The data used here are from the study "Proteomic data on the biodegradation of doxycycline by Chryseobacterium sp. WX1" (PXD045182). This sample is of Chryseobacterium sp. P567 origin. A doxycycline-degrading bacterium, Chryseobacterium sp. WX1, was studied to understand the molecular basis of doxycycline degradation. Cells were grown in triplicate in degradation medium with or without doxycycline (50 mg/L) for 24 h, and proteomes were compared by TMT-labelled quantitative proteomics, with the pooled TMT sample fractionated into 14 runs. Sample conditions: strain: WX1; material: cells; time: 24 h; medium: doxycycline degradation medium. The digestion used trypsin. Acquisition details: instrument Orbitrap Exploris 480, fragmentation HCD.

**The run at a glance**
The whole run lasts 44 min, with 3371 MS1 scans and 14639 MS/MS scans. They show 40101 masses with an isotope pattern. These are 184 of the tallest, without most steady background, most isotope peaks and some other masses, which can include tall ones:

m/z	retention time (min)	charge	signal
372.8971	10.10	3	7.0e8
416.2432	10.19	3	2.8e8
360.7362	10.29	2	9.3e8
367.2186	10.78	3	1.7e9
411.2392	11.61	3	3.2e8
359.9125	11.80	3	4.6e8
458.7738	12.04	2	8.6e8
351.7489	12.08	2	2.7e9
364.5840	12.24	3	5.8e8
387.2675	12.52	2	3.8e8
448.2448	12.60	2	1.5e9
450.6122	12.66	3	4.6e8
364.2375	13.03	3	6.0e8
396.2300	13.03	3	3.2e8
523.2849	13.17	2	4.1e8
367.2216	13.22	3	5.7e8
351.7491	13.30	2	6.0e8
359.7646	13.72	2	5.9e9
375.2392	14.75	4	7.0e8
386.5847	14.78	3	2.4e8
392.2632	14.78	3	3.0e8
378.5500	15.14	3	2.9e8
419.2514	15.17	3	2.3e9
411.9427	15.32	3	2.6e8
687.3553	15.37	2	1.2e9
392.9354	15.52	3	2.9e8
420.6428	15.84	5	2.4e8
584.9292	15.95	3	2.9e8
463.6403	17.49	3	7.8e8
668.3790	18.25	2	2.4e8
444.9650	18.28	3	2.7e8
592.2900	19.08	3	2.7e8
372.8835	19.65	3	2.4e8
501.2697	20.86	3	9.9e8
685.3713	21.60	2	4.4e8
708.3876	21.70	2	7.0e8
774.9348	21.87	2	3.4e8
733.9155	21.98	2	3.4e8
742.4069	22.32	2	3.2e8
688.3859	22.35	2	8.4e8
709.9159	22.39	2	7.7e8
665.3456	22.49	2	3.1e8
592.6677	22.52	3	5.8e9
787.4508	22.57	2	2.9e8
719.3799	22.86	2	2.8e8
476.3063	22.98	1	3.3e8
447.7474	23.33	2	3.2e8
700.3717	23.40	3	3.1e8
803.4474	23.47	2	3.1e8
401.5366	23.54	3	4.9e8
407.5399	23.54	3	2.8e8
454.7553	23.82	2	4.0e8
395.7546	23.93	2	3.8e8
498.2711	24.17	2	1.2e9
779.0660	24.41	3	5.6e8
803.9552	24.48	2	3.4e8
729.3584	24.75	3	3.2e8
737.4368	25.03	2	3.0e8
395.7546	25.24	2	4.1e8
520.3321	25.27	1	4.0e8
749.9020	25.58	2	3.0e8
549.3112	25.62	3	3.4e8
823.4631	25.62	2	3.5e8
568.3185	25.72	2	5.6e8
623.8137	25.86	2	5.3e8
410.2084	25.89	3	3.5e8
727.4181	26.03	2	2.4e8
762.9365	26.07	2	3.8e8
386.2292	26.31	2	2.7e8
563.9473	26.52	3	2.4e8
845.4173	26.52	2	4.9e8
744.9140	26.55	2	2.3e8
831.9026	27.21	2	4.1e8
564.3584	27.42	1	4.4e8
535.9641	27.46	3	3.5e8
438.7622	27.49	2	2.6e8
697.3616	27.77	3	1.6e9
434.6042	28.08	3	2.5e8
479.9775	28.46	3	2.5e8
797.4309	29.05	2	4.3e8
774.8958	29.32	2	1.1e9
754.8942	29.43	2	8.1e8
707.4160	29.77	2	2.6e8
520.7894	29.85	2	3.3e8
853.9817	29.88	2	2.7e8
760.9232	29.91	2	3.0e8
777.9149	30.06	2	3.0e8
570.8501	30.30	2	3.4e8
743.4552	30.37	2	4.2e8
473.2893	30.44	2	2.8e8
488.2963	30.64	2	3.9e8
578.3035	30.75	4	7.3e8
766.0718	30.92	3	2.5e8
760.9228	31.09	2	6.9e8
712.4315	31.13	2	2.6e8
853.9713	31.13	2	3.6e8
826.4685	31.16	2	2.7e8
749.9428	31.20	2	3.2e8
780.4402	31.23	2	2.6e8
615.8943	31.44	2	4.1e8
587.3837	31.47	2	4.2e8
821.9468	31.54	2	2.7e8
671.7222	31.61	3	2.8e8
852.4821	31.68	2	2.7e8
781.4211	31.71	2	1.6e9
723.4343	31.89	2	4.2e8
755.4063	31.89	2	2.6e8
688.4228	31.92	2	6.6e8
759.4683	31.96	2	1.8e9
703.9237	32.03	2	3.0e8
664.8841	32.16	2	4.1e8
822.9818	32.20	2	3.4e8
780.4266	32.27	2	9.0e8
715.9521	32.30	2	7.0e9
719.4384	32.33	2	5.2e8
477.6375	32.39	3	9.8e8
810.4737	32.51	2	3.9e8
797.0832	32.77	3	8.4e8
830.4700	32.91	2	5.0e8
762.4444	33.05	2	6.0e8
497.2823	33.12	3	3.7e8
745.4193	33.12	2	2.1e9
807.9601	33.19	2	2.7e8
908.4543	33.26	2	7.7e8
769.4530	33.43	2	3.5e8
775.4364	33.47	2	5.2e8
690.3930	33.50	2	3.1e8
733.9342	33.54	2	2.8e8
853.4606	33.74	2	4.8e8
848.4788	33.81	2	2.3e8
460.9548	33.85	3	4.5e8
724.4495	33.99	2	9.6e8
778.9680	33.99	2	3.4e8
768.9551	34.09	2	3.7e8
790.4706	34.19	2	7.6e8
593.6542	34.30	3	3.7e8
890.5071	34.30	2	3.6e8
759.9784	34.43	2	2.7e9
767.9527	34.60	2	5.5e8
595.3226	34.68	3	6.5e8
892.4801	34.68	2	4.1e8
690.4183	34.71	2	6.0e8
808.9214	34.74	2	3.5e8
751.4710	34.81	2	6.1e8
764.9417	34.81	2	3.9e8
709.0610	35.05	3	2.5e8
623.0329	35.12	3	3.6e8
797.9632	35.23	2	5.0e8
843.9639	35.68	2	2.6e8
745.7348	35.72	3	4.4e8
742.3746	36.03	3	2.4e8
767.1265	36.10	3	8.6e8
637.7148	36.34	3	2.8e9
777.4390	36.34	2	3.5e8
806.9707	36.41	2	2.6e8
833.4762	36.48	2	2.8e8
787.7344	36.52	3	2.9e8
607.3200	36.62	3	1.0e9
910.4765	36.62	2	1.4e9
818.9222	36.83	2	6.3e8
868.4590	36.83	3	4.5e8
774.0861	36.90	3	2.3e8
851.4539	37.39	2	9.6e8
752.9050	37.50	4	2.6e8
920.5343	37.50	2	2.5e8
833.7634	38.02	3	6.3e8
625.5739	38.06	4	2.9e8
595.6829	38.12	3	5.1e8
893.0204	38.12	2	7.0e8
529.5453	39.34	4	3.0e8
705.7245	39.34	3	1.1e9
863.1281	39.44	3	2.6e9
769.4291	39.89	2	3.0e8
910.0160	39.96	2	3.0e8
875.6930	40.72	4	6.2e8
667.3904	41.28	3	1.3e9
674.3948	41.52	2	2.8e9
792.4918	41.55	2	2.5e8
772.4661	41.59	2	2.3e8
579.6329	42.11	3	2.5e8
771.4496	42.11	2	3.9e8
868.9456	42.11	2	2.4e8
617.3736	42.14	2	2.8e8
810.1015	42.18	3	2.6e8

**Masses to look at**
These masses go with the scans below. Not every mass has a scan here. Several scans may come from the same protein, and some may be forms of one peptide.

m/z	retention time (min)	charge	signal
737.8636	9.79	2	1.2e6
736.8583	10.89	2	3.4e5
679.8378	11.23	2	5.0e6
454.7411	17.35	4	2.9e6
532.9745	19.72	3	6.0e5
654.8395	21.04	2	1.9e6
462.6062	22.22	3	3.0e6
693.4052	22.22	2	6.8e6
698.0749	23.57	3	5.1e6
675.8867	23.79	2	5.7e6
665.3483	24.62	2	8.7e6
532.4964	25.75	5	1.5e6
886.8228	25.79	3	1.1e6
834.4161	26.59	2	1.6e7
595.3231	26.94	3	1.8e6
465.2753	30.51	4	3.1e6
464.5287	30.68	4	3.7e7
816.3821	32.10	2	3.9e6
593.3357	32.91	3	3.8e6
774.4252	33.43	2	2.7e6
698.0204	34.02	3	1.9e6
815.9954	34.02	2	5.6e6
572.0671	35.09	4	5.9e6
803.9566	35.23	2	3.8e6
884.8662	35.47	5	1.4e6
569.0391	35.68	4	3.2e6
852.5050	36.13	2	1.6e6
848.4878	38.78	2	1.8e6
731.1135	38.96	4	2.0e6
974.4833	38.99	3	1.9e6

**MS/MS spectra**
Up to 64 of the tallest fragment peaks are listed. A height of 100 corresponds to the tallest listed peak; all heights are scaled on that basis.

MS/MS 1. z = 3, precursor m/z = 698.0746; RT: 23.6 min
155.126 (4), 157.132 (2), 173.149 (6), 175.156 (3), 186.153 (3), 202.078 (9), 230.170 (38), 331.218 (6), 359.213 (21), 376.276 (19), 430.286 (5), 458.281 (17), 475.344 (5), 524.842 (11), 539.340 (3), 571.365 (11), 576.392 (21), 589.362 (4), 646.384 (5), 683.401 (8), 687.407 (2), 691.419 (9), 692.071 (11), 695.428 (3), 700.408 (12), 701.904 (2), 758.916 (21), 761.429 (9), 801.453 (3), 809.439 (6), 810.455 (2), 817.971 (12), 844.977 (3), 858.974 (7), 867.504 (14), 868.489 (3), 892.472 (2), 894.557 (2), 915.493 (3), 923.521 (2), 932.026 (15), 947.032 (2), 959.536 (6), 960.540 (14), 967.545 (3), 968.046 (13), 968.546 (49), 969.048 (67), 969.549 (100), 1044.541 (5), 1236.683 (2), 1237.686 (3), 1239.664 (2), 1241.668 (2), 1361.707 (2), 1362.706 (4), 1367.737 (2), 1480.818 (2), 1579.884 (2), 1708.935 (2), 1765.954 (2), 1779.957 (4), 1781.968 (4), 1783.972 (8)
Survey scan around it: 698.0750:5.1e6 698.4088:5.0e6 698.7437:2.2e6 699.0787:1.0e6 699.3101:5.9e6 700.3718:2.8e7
Interpreted peaks: y1 +K(tmt) at 376.276, y2 +V at 475.344, y3 +T at 576.392, y4 +D at 691.419, y5++ +K(tmt) at 524.842, y6++ +E at 589.362, y7++ +N at 646.384, y9++ +ET at 761.429, y10++ +I at 817.971, y11++ +V at 867.504, b1 +(tmt)-E at 359.213, b2 +V at 458.281, b3 +I at 571.365, b4 +E at 700.408, b5 +T at 801.453, b6 +N at 915.493, b7 +E at 1044.541, b9++ +K(tmt)D at 758.916, b10++ +T at 809.439, b11++ +V at 858.974, a1 at 331.218, a2 at 430.286, p-H2O+++ at 692.071, tag ion at 230.170
Likeliest peptide: (tmt)-EVIETNEK(tmt)DTVK(tmt)
Match confidence: 99%

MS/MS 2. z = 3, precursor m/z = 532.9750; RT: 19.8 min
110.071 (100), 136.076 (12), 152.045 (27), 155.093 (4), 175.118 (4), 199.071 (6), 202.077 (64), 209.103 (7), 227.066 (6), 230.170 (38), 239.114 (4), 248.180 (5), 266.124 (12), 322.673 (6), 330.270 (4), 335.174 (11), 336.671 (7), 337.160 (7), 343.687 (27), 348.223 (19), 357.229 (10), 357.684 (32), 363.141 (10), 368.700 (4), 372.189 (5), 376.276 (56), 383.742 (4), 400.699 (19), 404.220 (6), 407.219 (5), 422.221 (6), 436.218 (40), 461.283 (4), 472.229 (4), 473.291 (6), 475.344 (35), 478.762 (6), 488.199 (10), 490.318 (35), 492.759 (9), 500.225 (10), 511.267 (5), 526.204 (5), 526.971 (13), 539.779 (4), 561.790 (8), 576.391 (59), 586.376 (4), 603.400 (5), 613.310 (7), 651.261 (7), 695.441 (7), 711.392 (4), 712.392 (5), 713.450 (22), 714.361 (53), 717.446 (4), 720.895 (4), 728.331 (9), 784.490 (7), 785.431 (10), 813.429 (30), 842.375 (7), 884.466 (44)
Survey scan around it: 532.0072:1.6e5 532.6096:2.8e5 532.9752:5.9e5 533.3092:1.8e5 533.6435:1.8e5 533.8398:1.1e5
Interpreted peaks: y1 +K(tmt) at 376.276, y2 +V at 475.344, y3 +T at 576.391, y4 +H at 713.450, y4++ at 357.229, y5 +A at 784.490, b5 at 714.361, b6 +V at 813.429, b7 +A at 884.466, b8++ +H at 511.267, b9++ +T at 561.790, y4-H2O at 695.441, y4-H2O++ at 348.223, y5-H2O++ at 383.742, a6 at 785.431, p-H2O+++ at 526.971, internal AH at 209.103, internal HT at 239.114, internal ANSV at 372.189, Imm-H at 110.071, tag ion at 230.170
Likeliest peptide: (tmt)-ET(-h2o)ANSVAHTVK(tmt)
Match confidence: 50%
Lower-ranked matches: (tmt)-ETANS(-h2o)VAHTVK(tmt) (25%); (tmt)-E(-h2o)TANSVAHTVK(tmt) (15%)

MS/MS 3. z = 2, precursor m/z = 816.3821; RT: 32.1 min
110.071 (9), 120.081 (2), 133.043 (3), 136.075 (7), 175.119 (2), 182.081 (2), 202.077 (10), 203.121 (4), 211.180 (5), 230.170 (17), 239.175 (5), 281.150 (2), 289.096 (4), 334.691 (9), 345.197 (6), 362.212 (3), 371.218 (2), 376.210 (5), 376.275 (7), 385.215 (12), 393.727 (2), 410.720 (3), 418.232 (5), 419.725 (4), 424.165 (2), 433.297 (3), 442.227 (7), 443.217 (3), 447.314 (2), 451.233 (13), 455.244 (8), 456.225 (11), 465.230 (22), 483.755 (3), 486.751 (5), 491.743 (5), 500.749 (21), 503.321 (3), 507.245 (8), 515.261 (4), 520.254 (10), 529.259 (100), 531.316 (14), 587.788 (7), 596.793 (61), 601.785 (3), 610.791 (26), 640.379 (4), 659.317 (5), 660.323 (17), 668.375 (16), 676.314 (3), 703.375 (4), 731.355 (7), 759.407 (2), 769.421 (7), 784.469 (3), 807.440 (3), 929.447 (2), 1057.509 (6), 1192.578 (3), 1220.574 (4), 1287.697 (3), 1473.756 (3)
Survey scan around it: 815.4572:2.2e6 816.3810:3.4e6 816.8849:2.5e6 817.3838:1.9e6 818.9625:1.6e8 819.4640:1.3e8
Interpreted peaks: y1 +Y at 182.081, y2 +V at 281.150, b2 +(tmt)-GM at 418.232, b3 +L at 531.316, b4 +H at 668.375, b5 +T at 769.421, b6 +C(cam) at 929.447, b6++ at 465.230, b7++ +A at 500.749, b8 +G at 1057.509, b8++ at 529.259, b9 +Y at 1220.574, b9++ at 610.791, b10++ +M at 676.314, b6-H2O++ at 456.225, b7-H2O++ at 491.743, b8-H2O++ at 520.254, b9-H2O++ at 601.785, a3 at 503.321, a4 at 640.379, a9 at 1192.578, internal C(cam)AG at 289.096, Imm-H at 110.071, Imm-C(cam) at 133.043, Imm-Y at 136.075, tag ion at 230.170
Likeliest peptide: (tmt)-GMLHTC(cam)AGYMVY
Match confidence: 99%

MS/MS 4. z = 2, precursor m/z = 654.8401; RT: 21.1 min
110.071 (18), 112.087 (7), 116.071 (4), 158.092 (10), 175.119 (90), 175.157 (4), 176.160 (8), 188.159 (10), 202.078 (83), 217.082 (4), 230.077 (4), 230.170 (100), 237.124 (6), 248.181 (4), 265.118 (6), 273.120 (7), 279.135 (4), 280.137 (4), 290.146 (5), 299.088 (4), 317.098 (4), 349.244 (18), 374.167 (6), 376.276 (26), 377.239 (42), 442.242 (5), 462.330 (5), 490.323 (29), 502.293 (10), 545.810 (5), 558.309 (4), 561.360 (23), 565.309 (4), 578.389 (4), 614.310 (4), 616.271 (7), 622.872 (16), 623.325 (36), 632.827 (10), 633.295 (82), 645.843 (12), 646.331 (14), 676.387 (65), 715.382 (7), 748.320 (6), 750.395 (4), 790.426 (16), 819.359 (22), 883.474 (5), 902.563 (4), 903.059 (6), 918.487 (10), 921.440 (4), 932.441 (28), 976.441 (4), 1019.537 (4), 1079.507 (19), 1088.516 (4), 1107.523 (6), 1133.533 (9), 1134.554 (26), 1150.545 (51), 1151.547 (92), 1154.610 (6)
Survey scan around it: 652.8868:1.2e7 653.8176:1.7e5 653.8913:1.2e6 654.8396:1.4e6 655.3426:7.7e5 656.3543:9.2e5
Interpreted peaks: y1 +R at 175.119, y2 +D at 290.146, y5 +NQT at 633.295, y6 +D at 748.320, y7 +A at 819.359, y8 +I at 932.441, b1 +(tmt)-F at 377.239, b2 +I at 490.323, b3 +A at 561.360, b4 +D at 676.387, b5 +N at 790.426, b6 +Q at 918.487, b7 +T at 1019.537, b8 +D at 1134.554, y1-NH3 at 158.092, y2-NH3 at 273.120, y3-NH3 at 374.167, y5-NH3 at 616.271, a1 at 349.244, a2 at 462.330, p-NH3++ at 646.331, internal TD at 217.082, internal DN at 230.077, Imm-R-NH3 at 112.087, tag ion at 230.170
Likeliest peptide: (tmt)-FIADNQTDR
Match confidence: 99%

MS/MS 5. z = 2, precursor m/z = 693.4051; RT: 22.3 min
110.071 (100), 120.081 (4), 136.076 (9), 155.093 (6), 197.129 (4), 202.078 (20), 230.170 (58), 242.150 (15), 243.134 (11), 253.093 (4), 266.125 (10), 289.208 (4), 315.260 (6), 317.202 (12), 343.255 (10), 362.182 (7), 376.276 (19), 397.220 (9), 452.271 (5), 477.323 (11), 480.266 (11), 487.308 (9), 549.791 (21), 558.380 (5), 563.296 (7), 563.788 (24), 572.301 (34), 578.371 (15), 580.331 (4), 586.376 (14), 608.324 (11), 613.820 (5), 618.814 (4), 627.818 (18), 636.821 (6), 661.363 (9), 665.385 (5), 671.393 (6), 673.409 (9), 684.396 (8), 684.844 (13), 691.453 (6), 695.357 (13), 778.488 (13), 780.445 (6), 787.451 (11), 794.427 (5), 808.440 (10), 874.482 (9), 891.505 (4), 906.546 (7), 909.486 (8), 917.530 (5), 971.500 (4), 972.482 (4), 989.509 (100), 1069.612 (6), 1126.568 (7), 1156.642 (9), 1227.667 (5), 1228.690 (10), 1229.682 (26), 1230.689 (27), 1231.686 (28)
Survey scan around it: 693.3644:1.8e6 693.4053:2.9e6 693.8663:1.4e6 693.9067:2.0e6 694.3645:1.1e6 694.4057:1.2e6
Interpreted peaks: y1 +K(tmt) at 376.276, y2 +T at 477.323, y3 +T at 578.371, y4 +I at 691.453, y5 +S at 778.488, y6 +Q at 906.546, y7 +Y at 1069.612, b1 +(tmt)-S at 317.202, b2 +Y at 480.266, b3 +Q at 608.324, b4 +S at 695.357, b5 +I at 808.440, b6 +T at 909.486, a1 at 289.208, a2 at 452.271, a3 at 580.331, a5 at 780.445, p-H2O++ at 684.396, Imm-Y at 136.076, tag ion at 230.170
Likeliest peptide: (tmt)-SYQSITTK(tmt)
Match confidence: 99%

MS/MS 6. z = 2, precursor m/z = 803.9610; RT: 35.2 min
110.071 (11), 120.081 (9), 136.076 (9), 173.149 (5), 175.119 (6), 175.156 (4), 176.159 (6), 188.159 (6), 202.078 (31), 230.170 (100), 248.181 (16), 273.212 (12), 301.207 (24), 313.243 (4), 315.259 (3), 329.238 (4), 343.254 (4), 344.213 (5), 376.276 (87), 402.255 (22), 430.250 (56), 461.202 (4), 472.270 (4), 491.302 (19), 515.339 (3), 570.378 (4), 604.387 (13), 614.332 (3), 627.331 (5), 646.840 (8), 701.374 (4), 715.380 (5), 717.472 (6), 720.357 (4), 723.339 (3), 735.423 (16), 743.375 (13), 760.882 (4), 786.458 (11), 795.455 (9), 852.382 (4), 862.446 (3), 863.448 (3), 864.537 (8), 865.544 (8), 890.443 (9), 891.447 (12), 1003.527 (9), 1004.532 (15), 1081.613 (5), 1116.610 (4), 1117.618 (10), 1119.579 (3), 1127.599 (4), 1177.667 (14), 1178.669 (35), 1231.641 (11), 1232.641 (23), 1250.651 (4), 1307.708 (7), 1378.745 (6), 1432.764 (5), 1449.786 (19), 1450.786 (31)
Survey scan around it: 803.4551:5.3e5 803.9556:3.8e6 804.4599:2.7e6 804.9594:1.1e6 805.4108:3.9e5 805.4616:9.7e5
Interpreted peaks: y1 +K(tmt) at 376.276, y2 +D at 491.302, y3 +I at 604.387, y4 +L at 717.472, y5 +F at 864.537, y8 +PSE at 1177.667, b1 +(tmt)-A at 301.207, b2 +E at 430.250, b4 +PS at 614.332, b5 +E at 743.375, b6 +F at 890.443, b7 +L at 1003.527, b8 +I at 1116.610, b9 +D at 1231.641, a1 at 273.212, a2 at 402.255, a5 at 715.380, a6 at 862.446, internal PSEF at 461.202, Imm-F at 120.081, tag ion at 230.170, a6 M+1 at 863.448, y5 M+1 at 865.544
Likeliest peptide: (tmt)-AEPSEFLIDK(tmt)
Match confidence: 99%

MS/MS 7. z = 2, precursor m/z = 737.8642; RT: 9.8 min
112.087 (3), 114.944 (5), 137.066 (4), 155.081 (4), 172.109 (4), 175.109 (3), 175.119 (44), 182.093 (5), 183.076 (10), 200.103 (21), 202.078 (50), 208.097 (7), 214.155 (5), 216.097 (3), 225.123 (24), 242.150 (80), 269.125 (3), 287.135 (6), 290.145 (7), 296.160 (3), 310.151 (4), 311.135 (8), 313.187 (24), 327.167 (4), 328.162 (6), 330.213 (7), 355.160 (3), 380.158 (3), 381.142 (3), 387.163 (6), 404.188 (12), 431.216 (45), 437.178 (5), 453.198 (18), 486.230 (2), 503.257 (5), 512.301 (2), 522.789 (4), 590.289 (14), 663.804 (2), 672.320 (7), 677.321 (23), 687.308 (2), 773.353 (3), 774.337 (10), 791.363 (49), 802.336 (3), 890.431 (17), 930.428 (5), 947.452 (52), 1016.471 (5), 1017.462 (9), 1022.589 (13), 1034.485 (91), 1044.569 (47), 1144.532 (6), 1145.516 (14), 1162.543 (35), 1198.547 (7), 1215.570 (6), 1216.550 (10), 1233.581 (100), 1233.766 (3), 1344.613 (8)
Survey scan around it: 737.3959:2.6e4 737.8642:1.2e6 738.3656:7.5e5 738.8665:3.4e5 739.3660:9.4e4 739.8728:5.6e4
Interpreted peaks: y1 +R at 175.119, y2 +D at 290.145, y3 +N at 404.188, y4 +V at 503.257, y5 +S at 590.289, y6 +S at 677.321, y7 +N at 791.363, y8 +V at 890.431, y9 +G at 947.452, y10 +S at 1034.485, y11 +Q at 1162.543, y12 +A at 1233.581, b2 +IQ at 242.150, b3 +A at 313.187, y3-NH3 at 387.163, y4-NH3 at 486.230, y7-H2O at 773.353, y7-NH3 at 774.337, y9-NH3 at 930.428, y10-H2O at 1016.471, y10-NH3 at 1017.462, y11-H2O at 1144.532, y11-NH3 at 1145.516, y12-H2O at 1215.570, y12-NH3 at 1216.550, y13-NH3 at 1344.613, y13-H2O++ at 672.320, b2-NH3 at 225.123, b3-NH3 at 296.160, a2 at 214.155, internal QA-CO at 172.109, internal QA at 200.103, internal QS at 216.097, internal AQS-H2O at 269.125, internal AQS at 287.135, internal QAQ at 328.162, Imm-R-NH3 at 112.087
Likeliest peptide: IQAQSGVNSSVNDR
Match confidence: 99%

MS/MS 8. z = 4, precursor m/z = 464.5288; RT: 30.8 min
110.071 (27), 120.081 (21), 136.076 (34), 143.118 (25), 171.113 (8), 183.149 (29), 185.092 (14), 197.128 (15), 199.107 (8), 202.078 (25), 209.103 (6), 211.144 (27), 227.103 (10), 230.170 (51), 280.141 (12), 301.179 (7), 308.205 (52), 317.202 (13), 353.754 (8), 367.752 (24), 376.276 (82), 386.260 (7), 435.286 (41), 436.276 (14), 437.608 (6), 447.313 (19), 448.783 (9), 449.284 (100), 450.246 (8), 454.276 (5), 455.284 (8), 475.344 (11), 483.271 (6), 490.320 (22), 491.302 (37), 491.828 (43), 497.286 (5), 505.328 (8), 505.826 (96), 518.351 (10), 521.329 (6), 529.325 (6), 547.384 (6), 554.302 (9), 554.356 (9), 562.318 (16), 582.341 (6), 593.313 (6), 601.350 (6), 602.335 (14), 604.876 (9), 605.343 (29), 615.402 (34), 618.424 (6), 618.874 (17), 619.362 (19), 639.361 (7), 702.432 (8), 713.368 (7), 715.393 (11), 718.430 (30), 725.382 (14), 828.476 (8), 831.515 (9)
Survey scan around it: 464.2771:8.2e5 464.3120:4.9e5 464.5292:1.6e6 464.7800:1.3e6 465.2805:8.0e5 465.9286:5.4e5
Interpreted peaks: y1 +K(tmt) at 376.276, y2 +D at 491.302, y3 +Q at 619.362, b2++ +(tmt)-K(tmt)F at 367.752, b3++ +Y at 449.284, b4++ +L at 505.826, b5++ +P at 554.356, b6++ +E at 618.874, y3-H2O at 601.350, y3-NH3 at 602.335, y3-H2O++ at 301.179, Imm-F at 120.081, Imm-Y at 136.076, tag ion at 230.170
Likeliest peptide: (tmt)-K(tmt)FYLPEQDK(tmt)
Match confidence: 99%

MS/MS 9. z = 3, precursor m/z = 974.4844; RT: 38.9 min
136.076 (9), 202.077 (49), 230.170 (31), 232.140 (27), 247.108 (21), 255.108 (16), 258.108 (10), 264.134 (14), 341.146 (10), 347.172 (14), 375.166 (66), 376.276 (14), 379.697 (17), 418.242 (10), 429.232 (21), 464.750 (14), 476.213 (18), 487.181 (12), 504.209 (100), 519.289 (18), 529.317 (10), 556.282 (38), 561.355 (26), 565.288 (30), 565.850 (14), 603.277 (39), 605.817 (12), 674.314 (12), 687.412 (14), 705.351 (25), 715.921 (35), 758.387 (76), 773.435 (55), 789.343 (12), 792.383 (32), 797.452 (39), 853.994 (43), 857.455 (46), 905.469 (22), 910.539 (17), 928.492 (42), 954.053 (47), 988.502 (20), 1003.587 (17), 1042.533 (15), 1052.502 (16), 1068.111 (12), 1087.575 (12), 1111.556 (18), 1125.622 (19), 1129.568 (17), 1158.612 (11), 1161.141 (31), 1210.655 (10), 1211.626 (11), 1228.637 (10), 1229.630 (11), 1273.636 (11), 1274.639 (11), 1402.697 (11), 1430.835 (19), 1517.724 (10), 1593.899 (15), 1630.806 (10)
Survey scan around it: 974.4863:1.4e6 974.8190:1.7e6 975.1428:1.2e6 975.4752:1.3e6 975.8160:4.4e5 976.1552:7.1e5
Interpreted peaks: y2 +GR at 232.140, y4 +SV at 418.242, y5 +T at 519.289, y7 +GE at 705.351, y8 +S at 792.383, y9 +L at 905.469, y10 +M(ox) at 1052.502, b3 +(tmt)-AEV at 529.317, b5 +ND at 758.387, b6 +V at 857.455, b7 +A at 928.492, b8 +N at 1042.533, b9 +S at 1129.568, b10 +V at 1228.637, y10-CH4SO at 988.502, y11-CH4SO at 1087.575, y12-CH4SO at 1158.612, y13-CH4SO at 1273.636, b9-H2O at 1111.556, internal ADA at 258.108, tag ion at 230.170, b10 M+1 at 1229.630, y13-CH4SO M+1 at 1274.639
Likeliest peptide: (tmt)-AEVNDVANSVLDGADAVM(ox)LSGETSVGR
Match confidence: 99%

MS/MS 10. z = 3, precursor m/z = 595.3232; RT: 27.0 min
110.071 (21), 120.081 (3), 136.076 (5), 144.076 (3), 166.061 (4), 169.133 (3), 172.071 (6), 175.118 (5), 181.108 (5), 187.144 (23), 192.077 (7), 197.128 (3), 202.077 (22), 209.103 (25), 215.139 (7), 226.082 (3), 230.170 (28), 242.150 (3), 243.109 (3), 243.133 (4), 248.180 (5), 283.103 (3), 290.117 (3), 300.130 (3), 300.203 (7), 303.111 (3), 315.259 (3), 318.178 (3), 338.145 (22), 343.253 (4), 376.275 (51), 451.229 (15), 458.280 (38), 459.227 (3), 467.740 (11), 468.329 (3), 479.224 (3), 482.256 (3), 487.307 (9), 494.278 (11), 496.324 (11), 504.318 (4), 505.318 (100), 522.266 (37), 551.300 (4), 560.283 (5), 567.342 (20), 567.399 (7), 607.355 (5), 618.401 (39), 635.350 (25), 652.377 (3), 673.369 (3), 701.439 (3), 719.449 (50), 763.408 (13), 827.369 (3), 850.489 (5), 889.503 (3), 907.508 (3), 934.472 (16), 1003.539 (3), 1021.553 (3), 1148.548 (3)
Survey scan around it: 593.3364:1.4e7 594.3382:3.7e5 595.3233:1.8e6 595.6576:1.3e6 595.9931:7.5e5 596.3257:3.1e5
Interpreted peaks: y1 +K(tmt) at 376.275, y2 +E at 505.318, y3 +I at 618.401, y4 +T at 719.449, y5 +M at 850.489, y6 +G at 907.508, y7 +N at 1021.553, b2 +AH at 209.103, b3 +E at 338.145, b4 +L at 451.229, b5 +A at 522.266, b6 +L at 635.350, b6++ at 318.178, b7 +Q at 763.408, b9 +NG at 934.472, b9++ at 467.740, y2-H2O at 487.307, y4-H2O at 701.439, y6-H2O at 889.503, y7-H2O at 1003.539, b9-NH3++ at 459.227, b11-H2O at 1148.548, a2 at 181.108, a6 at 607.355, internal NG-CO at 144.076, internal NG at 172.071, internal TI-CO at 187.144, internal TI-H2O at 197.128, internal TI at 215.139, internal LQ at 242.150, internal QN at 243.109, internal EL at 243.133, internal GMT at 290.117, internal QNG at 300.130, internal NGM at 303.111, Imm-H at 110.071, tag ion at 230.170
Likeliest peptide: AHELALQNGMTIEK(tmt)
Match confidence: 99%

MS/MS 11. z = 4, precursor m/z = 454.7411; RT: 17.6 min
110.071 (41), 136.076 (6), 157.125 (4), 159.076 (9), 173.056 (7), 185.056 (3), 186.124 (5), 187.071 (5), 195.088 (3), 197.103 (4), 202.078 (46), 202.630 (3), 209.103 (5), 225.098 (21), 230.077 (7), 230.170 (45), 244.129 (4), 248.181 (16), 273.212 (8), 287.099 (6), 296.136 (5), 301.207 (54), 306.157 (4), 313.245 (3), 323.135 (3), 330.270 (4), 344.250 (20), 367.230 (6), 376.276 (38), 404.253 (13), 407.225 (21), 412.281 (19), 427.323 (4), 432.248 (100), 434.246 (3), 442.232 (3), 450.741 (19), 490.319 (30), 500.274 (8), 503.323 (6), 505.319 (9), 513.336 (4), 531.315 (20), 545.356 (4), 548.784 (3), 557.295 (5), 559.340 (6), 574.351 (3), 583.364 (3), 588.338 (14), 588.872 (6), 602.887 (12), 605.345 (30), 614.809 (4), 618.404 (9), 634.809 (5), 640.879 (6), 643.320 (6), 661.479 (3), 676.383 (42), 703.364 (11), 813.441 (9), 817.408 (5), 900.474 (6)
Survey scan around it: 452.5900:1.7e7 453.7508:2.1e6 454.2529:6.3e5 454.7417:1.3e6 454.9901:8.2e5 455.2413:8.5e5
Interpreted peaks: y1 +K(tmt) at 376.276, y2 +N at 490.319, y3 +N(deam) at 605.345, y4 +A at 676.383, y5 +H at 813.441, y5++ at 407.225, y6 +S at 900.474, y6++ at 450.741, y7++ +V at 500.274, y8++ +N at 557.295, y9++ +N(deam) at 614.809, y10++ +G at 643.320, b1 +(tmt)-A at 301.207, b2 +M at 432.248, b3 +V at 531.315, b4 +G at 588.338, b5 +N(deam) at 703.364, b6 +N at 817.408, y6-NH3++ at 442.232, y8-NH3++ at 548.784, y10-NH3++ at 634.809, a1 at 273.212, a2 at 404.253, a3 at 503.323, internal AN(deam)-CO at 159.076, internal GN(deam) at 173.056, internal AN(deam) at 187.071, internal SH-CO at 197.103, internal HA at 209.103, internal SH at 225.098, internal N(deam)N at 230.077, internal GN(deam)N at 287.099, internal SHA at 296.136, Imm-H at 110.071, tag ion at 230.170
Likeliest peptide: (tmt)-AMVGN(deam)NVSHAN(deam)NK(tmt)
Match confidence: 95%

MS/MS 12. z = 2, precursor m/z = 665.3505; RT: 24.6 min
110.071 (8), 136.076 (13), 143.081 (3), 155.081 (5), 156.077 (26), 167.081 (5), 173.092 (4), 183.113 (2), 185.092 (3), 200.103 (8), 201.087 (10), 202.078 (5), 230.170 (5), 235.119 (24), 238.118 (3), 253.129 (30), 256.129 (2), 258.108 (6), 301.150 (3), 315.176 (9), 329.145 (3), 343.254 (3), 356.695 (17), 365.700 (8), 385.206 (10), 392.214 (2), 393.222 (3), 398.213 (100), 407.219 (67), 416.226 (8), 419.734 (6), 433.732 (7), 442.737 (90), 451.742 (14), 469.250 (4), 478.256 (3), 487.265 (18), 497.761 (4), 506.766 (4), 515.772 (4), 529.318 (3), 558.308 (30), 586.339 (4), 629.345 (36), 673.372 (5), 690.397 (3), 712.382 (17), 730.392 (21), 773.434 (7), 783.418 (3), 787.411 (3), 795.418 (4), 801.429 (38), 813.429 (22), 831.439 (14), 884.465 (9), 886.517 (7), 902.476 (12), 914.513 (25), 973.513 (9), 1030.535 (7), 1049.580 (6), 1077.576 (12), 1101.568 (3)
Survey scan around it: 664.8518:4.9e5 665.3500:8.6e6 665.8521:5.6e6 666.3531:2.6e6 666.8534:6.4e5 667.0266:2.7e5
Interpreted peaks: y1 +H at 156.077, y2 +P at 253.129, b1 +(tmt)-I at 343.254, b3 +GE at 529.318, b4 +G at 586.339, b5 +S at 673.372, b6 +Q at 801.429, b7 +I at 914.513, b8 +Y at 1077.576, y2-H2O at 235.119, b6-H2O at 783.418, a6 at 773.434, a7 at 886.517, a8 at 1049.580, Imm-H at 110.071, Imm-Y at 136.076, tag ion at 230.170
Likeliest peptide: (tmt)-IGEGSQIYPH
Match confidence: 99%

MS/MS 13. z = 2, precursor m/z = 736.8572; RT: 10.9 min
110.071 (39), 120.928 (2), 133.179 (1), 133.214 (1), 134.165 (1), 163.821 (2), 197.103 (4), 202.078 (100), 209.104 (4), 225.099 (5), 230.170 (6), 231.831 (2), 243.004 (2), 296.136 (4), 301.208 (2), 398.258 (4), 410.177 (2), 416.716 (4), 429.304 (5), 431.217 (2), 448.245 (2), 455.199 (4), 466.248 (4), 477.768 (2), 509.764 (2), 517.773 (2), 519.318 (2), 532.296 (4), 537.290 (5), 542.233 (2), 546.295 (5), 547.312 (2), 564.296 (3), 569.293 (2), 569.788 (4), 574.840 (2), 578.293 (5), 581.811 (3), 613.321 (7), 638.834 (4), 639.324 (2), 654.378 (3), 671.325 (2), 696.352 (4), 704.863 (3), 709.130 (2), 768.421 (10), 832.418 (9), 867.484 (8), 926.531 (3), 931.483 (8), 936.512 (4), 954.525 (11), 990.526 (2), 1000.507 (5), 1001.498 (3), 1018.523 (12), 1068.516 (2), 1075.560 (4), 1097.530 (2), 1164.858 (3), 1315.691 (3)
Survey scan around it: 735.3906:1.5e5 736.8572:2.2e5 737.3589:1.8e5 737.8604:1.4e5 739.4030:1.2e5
Interpreted peaks: y4 at 455.199, y5 +S at 542.233, b1 +(tmt)-A at 301.208, b2 +M(ox) at 448.245, b3 +V at 547.312, b6 +GNN at 832.418, b7 +V at 931.483, b8 +S at 1018.523, b9++ +H at 578.293, b5-CH4SO at 654.378, b6-CH4SO at 768.421, b7-CH4SO at 867.484, b8-CH4SO at 954.525, b8-H2O at 1000.507, b8-NH3 at 1001.498, b9-H2O++ at 569.293, a3 at 519.318, a8 at 990.526, p-CH4SO++ at 704.863, internal SHA at 296.136, internal SHAN at 410.177, Imm-H at 110.071, tag ion at 230.170
Likeliest peptide: (tmt)-AM(ox)VGNNVSHANN
Match confidence: 99%

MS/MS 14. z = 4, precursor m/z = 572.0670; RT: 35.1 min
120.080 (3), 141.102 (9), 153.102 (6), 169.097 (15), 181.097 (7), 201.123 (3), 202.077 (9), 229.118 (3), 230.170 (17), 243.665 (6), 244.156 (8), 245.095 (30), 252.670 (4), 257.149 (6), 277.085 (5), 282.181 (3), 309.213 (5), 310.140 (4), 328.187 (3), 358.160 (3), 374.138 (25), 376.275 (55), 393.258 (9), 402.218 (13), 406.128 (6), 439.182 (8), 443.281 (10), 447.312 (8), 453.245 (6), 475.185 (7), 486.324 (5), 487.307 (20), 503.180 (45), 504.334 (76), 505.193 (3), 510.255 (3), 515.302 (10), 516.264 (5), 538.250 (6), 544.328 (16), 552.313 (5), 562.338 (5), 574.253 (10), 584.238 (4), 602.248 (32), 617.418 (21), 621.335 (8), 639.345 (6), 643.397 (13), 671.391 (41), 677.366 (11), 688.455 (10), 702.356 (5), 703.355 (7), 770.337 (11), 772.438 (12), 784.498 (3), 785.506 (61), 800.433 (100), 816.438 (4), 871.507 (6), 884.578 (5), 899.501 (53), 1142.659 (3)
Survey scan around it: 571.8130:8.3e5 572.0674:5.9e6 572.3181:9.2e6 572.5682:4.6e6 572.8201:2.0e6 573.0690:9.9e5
Interpreted peaks: y1 +K(tmt) at 376.275, y2 +Q at 504.334, y2++ at 252.670, y3 +I at 617.418, y3++ at 309.213, y4 +A at 688.455, y5 +P at 785.506, y5++ at 393.258, y6 +V at 884.578, y8 +EE at 1142.659, b2 +(tmt)-GD at 402.218, b3 +L at 515.302, b5 +GV at 671.391, b6 +E at 800.433, b7 +V at 899.501, y2-H2O at 486.324, y2-NH3++ at 244.156, a3 at 487.307, a5 at 643.397, a6 at 772.438, a7 at 871.507, internal PA-CO at 141.102, internal PA at 169.097, internal DL-CO at 201.123, internal DL at 229.118, internal PM(ox) at 245.095, internal M(ox)E at 277.085, internal PAI at 282.181, internal VEV at 328.187, internal EEV at 358.160, internal PM(ox)E at 374.138, internal M(ox)EE at 406.128, internal PM(ox)EE at 503.180, internal M(ox)EEV at 505.193, internal PM(ox)EEV at 602.248, tag ion at 230.170
Likeliest peptide: (tmt)-GDLGVEVPM(ox)EEVPAIQK(tmt)
Match confidence: 99%

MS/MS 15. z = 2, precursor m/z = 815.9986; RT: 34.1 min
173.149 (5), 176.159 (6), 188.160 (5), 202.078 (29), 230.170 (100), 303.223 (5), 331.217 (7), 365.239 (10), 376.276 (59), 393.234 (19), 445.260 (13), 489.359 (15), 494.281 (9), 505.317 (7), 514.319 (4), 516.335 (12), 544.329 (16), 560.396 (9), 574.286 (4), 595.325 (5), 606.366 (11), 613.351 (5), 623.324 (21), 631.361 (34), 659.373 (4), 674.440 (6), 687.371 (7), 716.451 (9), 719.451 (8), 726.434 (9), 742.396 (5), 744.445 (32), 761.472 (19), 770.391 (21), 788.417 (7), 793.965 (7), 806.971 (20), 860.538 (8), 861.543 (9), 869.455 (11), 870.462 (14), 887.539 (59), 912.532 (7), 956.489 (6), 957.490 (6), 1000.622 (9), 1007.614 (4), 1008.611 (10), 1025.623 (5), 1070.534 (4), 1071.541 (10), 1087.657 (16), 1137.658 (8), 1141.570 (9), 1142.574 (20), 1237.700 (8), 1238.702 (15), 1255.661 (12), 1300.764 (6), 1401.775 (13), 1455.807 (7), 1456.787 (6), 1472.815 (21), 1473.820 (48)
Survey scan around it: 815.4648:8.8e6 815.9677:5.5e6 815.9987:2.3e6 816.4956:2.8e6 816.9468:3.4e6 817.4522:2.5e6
Interpreted peaks: y1 +K(tmt) at 376.276, y2 +E at 505.317, y3 +T at 606.366, y4 +L at 719.451, y6 +PA at 887.539, y7 +L at 1000.622, y8 +S at 1087.657, y10 +NV at 1300.764, b1 +(tmt)-T at 331.217, b2 +N at 445.260, b3 +V at 544.329, b4 +S at 631.361, b5 +L at 744.445, b7 +PA at 912.532, b8 +L at 1025.623, b4-H2O at 613.351, b5-H2O at 726.434, b8-H2O at 1007.614, b10-H2O at 1237.700, a1 at 303.223, a3 at 516.335, a5 at 716.451, tag ion at 230.170
Likeliest peptide: (tmt)-TNVSLPALTEK(tmt)
Match confidence: 90%

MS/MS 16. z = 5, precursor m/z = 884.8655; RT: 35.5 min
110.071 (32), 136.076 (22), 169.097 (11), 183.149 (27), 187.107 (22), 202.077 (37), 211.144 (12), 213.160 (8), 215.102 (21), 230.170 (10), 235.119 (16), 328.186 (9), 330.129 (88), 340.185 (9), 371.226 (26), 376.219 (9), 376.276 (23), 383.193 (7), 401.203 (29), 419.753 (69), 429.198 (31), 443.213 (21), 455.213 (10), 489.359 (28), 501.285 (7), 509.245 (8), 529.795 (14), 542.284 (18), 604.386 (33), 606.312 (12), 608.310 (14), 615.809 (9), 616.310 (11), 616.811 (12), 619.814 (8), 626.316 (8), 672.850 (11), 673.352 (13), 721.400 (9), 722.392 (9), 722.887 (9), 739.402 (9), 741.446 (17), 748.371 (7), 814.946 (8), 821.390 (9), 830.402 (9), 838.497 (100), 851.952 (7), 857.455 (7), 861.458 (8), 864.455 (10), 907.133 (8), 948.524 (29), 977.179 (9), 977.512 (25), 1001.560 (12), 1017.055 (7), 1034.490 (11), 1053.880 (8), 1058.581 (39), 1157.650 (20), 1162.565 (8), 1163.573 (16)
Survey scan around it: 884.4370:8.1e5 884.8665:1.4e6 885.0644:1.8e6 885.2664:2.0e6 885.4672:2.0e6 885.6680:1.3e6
Interpreted peaks: y1 +K(tmt) at 376.276, y2 +I at 489.359, y3 +D at 604.386, y4 +H at 741.446, y4++ at 371.226, y5 +P at 838.497, y5++ at 419.753, y6 +Y at 1001.560, y6++ at 501.285, y7 +G at 1058.581, y7++ at 529.795, y8 +V at 1157.650, y13++ at 814.946, y16++ +PAV at 948.524, y17++ +H at 1017.055, y23+++ at 907.133, y25+++ +PI at 977.179, b2 +VD at 215.102, b3 +D at 330.129, b4 +V at 429.198, b5 +I at 542.284, a2 at 187.107, a4 at 401.203, internal AP at 169.097, internal PI-CO at 183.149, internal PI at 211.144, internal VI at 213.160, internal HP at 235.119, internal DVI at 328.186, internal PIE at 340.185, internal DDVI at 443.213, internal PIED at 455.213, Imm-H at 110.071, Imm-Y at 136.076, tag ion at 230.170, y25+++ M+1 at 977.512
Likeliest peptide: VDDVIIVSGHNLGTAPIEDSINQHPAVAESAIVGYPHDIK(tmt)
Match confidence: 90%

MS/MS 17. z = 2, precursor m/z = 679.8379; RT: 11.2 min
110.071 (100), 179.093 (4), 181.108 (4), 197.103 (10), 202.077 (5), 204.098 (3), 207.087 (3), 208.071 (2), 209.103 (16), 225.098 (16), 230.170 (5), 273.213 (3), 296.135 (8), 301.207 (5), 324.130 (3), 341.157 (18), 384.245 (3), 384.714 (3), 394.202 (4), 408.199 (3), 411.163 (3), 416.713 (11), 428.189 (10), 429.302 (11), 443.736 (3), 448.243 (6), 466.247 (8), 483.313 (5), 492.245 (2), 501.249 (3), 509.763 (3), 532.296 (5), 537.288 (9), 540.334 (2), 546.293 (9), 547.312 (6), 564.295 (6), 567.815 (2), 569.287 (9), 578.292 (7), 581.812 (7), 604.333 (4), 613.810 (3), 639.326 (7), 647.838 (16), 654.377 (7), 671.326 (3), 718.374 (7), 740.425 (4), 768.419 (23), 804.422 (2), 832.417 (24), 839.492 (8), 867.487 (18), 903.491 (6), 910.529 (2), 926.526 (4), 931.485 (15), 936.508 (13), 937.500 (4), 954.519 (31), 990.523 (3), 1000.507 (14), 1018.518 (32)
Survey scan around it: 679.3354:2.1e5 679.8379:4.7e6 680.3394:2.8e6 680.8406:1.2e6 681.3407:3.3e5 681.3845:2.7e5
Compared with scan 13, this peptide measures about 114.04 Da lighter. Recurring here: scan 13's b1, b2, b3, b6, b7, b8 and b9++. Shifted by that mass: that scan's y4 to 341.157 (y3 here), y5 to 428.189 (y4 here).
Interpreted peaks: y2 +AN at 204.098, y3 +H at 341.157, y4 +S at 428.189, b1 +(tmt)-A at 301.207, b2 +M(ox) at 448.243, b3 +V at 547.312, b4 +G at 604.333, b5 +N at 718.374, b6 +N at 832.417, b7 +V at 931.485, b8 +S at 1018.518, b9++ +H at 578.292, b10++ +A at 613.810, y3-NH3 at 324.130, y4-NH3 at 411.163, b2-CH4SO at 384.245, b3-CH4SO at 483.313, b4-CH4SO at 540.334, b5-CH4SO at 654.377, b6-CH4SO at 768.419, b7-CH4SO at 867.487, b8-CH4SO at 954.519, b8-H2O at 1000.507, b9-H2O++ at 569.287, a1 at 273.213, a6 at 804.422, a7 at 903.491, a8 at 990.523, p-CH4SO++ at 647.838, p-NH3++ at 671.326, internal HA-CO at 181.108, internal SH-CO at 197.103, internal SH-H2O at 207.087, internal HA at 209.103, internal SH at 225.098, internal SHA at 296.135, Imm-H at 110.071, tag ion at 230.170
Likeliest peptide: (tmt)-AM(ox)VGNNVSHAN
Match confidence: 99%

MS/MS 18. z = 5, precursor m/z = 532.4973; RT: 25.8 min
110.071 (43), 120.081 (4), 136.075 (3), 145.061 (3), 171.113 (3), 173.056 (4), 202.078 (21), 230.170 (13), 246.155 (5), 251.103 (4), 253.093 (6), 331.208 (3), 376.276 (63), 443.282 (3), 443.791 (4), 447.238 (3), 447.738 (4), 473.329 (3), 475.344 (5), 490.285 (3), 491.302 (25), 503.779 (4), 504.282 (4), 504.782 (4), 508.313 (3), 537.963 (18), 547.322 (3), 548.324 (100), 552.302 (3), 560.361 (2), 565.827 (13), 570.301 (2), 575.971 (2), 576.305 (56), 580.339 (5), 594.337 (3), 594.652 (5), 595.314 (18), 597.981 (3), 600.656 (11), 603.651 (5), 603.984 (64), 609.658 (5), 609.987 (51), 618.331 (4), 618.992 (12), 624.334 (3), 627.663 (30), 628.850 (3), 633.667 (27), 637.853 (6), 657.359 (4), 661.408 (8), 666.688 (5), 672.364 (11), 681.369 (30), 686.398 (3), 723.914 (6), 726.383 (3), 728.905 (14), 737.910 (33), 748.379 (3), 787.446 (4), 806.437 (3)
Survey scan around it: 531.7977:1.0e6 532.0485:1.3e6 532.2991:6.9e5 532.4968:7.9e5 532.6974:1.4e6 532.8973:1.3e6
Interpreted peaks: y1 +K(tmt) at 376.276, y2 +D at 491.302, y2++ at 246.155, y3 +G at 548.324, y4 +I at 661.408, y4++ at 331.208, b4++ at 443.791, b5++ +E at 508.313, b6++ +N(deam) at 565.827, b7++ +G at 594.337, b8++ +S at 637.853, b9++ +S at 681.369, b10++ +I at 737.910, b11++ +H at 806.437, b11+++ at 537.963, b12+++ +D at 576.305, b13+++ +T at 609.987, b14+++ +A at 633.667, b15+++ +V at 666.688, b8-H2O++ at 628.850, b9-H2O++ at 672.364, b10-H2O++ at 728.905, internal GS at 145.061, internal GI at 171.113, internal N(deam)G at 173.056, internal HD at 253.093, Imm-H at 110.071, tag ion at 230.170
Likeliest peptide: (tmt)-K(tmt)EGIEN(deam)GSSIHDTAVIGDK(tmt)
Match confidence: 99%

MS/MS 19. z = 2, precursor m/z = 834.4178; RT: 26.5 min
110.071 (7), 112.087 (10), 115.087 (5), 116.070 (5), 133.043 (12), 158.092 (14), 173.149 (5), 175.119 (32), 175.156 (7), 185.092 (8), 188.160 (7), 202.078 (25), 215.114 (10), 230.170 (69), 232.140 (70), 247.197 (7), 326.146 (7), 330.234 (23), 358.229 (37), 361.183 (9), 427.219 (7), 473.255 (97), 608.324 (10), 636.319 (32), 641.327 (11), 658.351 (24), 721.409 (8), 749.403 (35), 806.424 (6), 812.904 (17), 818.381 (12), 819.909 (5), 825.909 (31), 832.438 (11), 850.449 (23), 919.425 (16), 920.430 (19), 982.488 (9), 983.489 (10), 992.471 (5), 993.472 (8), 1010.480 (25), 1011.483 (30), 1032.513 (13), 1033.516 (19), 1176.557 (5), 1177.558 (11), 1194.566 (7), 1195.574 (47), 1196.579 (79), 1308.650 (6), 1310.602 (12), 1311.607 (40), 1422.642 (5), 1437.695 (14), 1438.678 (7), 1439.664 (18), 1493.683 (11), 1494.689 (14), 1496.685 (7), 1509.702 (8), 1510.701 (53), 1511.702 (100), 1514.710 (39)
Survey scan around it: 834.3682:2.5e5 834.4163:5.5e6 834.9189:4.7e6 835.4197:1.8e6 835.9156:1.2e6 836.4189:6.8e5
Interpreted peaks: y1 +R at 175.119, y2 +G at 232.140, y3 +E at 361.183, y6 +PSI at 658.351, y7 +C(cam) at 818.381, y8 +T at 919.425, y9 +L at 1032.513, y10 +Y at 1195.574, y11 +D at 1310.602, b1 +(tmt)-Q at 358.229, b2 +D at 473.255, b3 +Y at 636.319, b4 +L at 749.403, b5 +T at 850.449, b6 +C(cam) at 1010.480, b8 +PS at 1194.566, y1-NH3 at 158.092, y2-NH3 at 215.114, y6-NH3 at 641.327, b5-H2O at 832.438, b6-H2O at 992.471, b8-H2O at 1176.557, a1 at 330.234, a3 at 608.324, a4 at 721.409, a6 at 982.488, p-NH3++ at 825.909, internal PS at 185.092, internal PSIE at 427.219, Imm-R-NH3 at 112.087, Imm-C(cam) at 133.043, tag ion at 230.170, a6 M+1 at 983.489, b6 M+1 at 1011.483
Likeliest peptide: (tmt)-QDYLTC(cam)PSIEGR
Match confidence: 99%

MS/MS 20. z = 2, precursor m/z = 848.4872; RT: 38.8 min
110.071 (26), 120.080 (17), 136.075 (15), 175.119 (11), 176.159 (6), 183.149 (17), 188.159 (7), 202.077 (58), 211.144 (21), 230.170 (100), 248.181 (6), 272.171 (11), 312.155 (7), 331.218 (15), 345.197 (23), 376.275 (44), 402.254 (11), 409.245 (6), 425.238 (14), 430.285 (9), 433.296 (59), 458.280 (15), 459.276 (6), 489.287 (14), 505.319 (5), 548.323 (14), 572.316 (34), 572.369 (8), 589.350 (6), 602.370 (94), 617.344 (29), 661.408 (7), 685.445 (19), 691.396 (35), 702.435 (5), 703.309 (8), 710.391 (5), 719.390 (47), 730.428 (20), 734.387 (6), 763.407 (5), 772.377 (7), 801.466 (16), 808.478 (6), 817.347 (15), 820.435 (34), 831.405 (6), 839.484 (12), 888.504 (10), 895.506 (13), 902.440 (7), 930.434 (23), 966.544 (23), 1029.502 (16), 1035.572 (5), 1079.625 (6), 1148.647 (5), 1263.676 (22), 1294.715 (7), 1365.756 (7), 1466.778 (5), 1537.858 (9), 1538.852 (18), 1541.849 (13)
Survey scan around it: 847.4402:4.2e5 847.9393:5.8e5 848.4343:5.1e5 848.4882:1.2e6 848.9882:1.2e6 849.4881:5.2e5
Interpreted peaks: y1 +K(tmt) at 376.275, y2 +G at 433.296, y3 +D at 548.323, y4 +I at 661.408, y5 +F at 808.478, y6 +S at 895.506, y7 +A at 966.544, y8 +I at 1079.625, y10 +SQ at 1294.715, y11 +A at 1365.756, b1 +(tmt)-T at 331.218, b2 +A at 402.254, b3 +S at 489.287, b4 +Q at 617.344, b5 +I at 730.428, b6 +A at 801.466, b7 +S at 888.504, b8 +F at 1035.572, b9 +I at 1148.647, b10 +D at 1263.676, a4 at 589.350, a5 at 702.435, p-H2O++ at 839.484, Imm-F at 120.080, tag ion at 230.170
Likeliest peptide: (tmt)-TASQIASFIDGK(tmt)
Match confidence: 99%

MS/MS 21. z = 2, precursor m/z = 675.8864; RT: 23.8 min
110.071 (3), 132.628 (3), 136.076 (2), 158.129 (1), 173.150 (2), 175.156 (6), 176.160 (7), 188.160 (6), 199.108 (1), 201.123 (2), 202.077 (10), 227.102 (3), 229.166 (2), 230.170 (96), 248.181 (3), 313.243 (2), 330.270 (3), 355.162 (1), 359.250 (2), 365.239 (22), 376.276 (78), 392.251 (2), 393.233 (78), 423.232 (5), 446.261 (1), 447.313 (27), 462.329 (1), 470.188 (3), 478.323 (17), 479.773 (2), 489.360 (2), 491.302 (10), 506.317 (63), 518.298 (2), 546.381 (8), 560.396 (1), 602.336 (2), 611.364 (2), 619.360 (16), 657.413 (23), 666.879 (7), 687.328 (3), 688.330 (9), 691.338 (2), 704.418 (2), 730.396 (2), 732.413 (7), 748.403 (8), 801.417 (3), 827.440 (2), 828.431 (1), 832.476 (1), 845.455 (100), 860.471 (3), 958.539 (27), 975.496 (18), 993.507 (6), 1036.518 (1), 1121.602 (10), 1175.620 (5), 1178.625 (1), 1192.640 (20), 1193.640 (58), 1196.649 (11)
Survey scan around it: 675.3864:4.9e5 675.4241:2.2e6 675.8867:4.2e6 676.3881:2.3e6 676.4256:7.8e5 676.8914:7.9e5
Relative to scan 8, the neutral mass is about 504.33 Da lighter. The peaks in common include scan 8's y1, y2 and y3.
Interpreted peaks: y1 +K(tmt) at 376.276, y2 +D at 491.302, y3 +Q at 619.360, y4 +E at 748.403, y5 +P at 845.455, y5++ at 423.232, y6 +L at 958.539, y6++ at 479.773, b1 +(tmt)-Y at 393.233, b2 +L at 506.317, b4 +PE at 732.413, b5 +Q at 860.471, b6 +D at 975.496, y1-NH3 at 359.250, y3-NH3 at 602.336, y4-H2O at 730.396, y5-H2O at 827.440, y5-NH3 at 828.431, a1 at 365.239, a2 at 478.323, a4 at 704.418, a5 at 832.476, p-H2O++ at 666.879, internal PE-CO at 199.108, internal PE at 227.102, internal PEQ at 355.162, internal PEQD at 470.188, Imm-Y at 136.076, tag ion at 230.170
Likeliest peptide: (tmt)-YLPEQDK(tmt)
Match confidence: 99%

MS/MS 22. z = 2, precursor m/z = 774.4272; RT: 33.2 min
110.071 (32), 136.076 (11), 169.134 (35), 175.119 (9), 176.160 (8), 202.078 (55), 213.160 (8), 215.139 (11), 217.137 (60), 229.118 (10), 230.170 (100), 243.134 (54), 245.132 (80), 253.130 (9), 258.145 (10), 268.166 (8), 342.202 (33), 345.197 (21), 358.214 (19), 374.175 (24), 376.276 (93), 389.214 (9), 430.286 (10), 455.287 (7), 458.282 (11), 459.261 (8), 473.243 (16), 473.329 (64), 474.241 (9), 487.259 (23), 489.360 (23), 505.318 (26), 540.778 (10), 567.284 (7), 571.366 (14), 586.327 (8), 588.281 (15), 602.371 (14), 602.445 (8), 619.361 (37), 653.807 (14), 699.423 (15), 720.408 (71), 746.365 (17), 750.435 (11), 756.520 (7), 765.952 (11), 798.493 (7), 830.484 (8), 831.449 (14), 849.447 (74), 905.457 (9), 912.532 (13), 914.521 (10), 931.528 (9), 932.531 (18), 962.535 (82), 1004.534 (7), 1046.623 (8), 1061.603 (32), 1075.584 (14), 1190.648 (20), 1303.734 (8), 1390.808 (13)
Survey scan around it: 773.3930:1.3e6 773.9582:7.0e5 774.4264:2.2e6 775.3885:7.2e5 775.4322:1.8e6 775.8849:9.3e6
Interpreted peaks: y1 +K(tmt) at 376.276, y2 +E at 505.318, y3 +N at 619.361, y4 +T at 720.408, y5 +E at 849.447, y6 +I at 962.535, y7 +V at 1061.603, y8 +E at 1190.648, y9 +L at 1303.734, b2 +LM at 245.132, b3 +L at 358.214, b4 +E at 487.259, b5 +V at 586.327, y5-H2O at 831.449, a2 at 217.137, a4 at 459.261, internal VI at 213.160, internal LE-CO at 215.139, internal EV at 229.118, internal LE at 243.134, internal LEV at 342.202, internal MLE at 374.175, internal LEVI at 455.287, internal MLEV at 473.243, tag ion at 230.170
Likeliest peptide: LMLEVIETNEK(tmt)
Match confidence: 99%

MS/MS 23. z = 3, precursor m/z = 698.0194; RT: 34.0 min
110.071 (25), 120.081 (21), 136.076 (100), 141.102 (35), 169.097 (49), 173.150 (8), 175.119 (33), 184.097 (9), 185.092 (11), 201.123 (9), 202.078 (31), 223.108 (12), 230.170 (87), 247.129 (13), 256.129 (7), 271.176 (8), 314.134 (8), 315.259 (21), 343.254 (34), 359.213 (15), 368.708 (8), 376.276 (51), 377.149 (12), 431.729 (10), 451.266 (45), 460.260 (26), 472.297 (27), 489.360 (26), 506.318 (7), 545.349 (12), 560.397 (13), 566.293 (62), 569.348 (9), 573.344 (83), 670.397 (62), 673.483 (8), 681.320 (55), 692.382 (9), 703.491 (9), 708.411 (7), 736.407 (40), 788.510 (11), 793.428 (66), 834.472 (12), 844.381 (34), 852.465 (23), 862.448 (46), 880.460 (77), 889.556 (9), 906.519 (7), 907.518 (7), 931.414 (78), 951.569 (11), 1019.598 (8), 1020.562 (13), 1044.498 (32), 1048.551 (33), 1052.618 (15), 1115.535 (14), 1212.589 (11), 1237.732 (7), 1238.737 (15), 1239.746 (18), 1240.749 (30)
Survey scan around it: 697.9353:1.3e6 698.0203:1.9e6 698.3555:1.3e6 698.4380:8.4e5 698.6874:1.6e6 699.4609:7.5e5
Interpreted peaks: y1 +R at 175.119, y3 +YL at 451.266, y4 +D at 566.293, y5 +N(deam) at 681.320, y6 +Y at 844.381, y7 +S at 931.414, y8 +I at 1044.498, y9 +A at 1115.535, y10 +P at 1212.589, b1 +(tmt)-E at 359.213, b2 +T at 460.260, b3 +L at 573.344, b4 +Y at 736.407, b5 +G at 793.428, b6 +S at 880.460, b8 +PA at 1048.551, y2-NH3 at 271.176, b6-H2O at 862.448, a3 at 545.349, a4 at 708.411, a6 at 852.465, a8 at 1020.562, internal PA-CO at 141.102, internal PA at 169.097, internal SP at 185.092, internal IS at 201.123, internal SPA at 256.129, Imm-Y at 136.076, tag ion at 230.170
Likeliest peptide: (tmt)-ETLYGSPAISYN(deam)DYLR
Match confidence: 50%
Lower-ranked matches: (tmt)-ETIYGSPAISYN(deam)DYLR (50%)

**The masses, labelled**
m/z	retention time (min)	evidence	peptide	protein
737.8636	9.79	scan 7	IQAQSGVNSSVNDR	lpxD
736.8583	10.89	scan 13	(tmt)-AM(ox)VGNNVSHANN	rpmB
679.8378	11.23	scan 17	(tmt)-AM(ox)VGNNVSHAN	rpmB
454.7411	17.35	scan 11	(tmt)-AMVGN(deam)NVSHAN(deam)NK(tmt)	rpmB
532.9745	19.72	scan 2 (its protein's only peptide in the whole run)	(tmt)-ET(-h2o)ANSVAHTVK(tmt) (site uncertain)	YtxH domain-containing protein (A0A411DTI9) (rests on one peptide)
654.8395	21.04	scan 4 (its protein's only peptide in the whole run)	(tmt)-FIADNQTDR	MFS transporter (A0A411DPW0) (rests on one peptide)
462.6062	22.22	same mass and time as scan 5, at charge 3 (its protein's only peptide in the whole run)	(tmt)-SYQSITTK(tmt)	T9SS type A sorting domain-containing protein (A0A411DQ80) (rests on one peptide)
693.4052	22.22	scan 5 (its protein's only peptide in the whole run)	(tmt)-SYQSITTK(tmt)	T9SS type A sorting domain-containing protein (A0A411DQ80) (rests on one peptide)
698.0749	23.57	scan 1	(tmt)-EVIETNEK(tmt)DTVK(tmt)	pyk
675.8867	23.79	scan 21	(tmt)-YLPEQDK(tmt)	rpmB
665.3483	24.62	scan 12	(tmt)-IGEGSQIYPH	lpxD
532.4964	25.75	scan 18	(tmt)-K(tmt)EGIEN(deam)GSSIHDTAVIGDK(tmt)	lpxD
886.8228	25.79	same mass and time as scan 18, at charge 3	(tmt)-K(tmt)EGIEN(deam)GSSIHDTAVIGDK(tmt)	lpxD
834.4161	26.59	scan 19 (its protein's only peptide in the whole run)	(tmt)-QDYLTC(cam)PSIEGR	Uracil phosphoribosyltransferase (A0A411DK23) (rests on one peptide)
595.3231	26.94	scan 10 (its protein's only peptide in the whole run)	AHELALQNGMTIEK(tmt)	trpA (rests on one peptide)
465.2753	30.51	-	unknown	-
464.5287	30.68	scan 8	(tmt)-K(tmt)FYLPEQDK(tmt)	rpmB
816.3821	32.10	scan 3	(tmt)-GMLHTC(cam)AGYMVY	acs
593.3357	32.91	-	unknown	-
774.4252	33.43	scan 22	LMLEVIETNEK(tmt)	pyk
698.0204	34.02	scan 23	(tmt)-ETLYGSPAISYN(deam)DYLR (I or L uncertain)	lpxD
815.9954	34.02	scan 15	(tmt)-TNVSLPALTEK(tmt)	pyk
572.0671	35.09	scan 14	(tmt)-GDLGVEVPM(ox)EEVPAIQK(tmt)	pyk
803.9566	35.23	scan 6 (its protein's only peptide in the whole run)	(tmt)-AEPSEFLIDK(tmt)	era (rests on one peptide)
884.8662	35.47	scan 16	VDDVIIVSGHNLGTAPIEDSINQHPAVAESAIVGYPHDIK(tmt)	acs
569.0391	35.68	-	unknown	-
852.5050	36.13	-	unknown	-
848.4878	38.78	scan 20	(tmt)-TASQIASFIDGK(tmt)	lpxD
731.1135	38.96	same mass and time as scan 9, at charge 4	(tmt)-AEVNDVANSVLDGADAVM(ox)LSGETSVGR	pyk
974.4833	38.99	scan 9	(tmt)-AEVNDVANSVLDGADAVM(ox)LSGETSVGR	pyk

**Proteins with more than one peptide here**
- Scans 1, 9, 14, 15 and 22: 5 peptides of Pyruvate kinase (pyk, A0A411DI40, Chryseobacterium indologenes). These scans cover residues 131-145, 165-175, 249-265 and 297-323 of its 481 residues.
- Scans 3 and 16: 2 peptides of Acetate--CoA ligase (acs, A0A411DN85, Chryseobacterium indologenes). These scans cover residues 259-270 and 503-542 of its 635 residues.
- Scans 7, 12, 18, 20 and 23: 5 peptides of UDP-3-O-acylglucosamine N-acyltransferase (lpxD, A0A411DJJ8, Chryseobacterium indologenes). These scans cover residues 4-15, 98-116, 131-140 and 286-315 of its 343 residues.
- Scans 8, 11, 13, 17 and 21: 5 peptides of Large ribosomal subunit protein bL28 (rpmB, A0A1Z3W4J5, Chryseobacterium indologenes). These scans cover residues 12-24 and 37-45 of its 80 residues.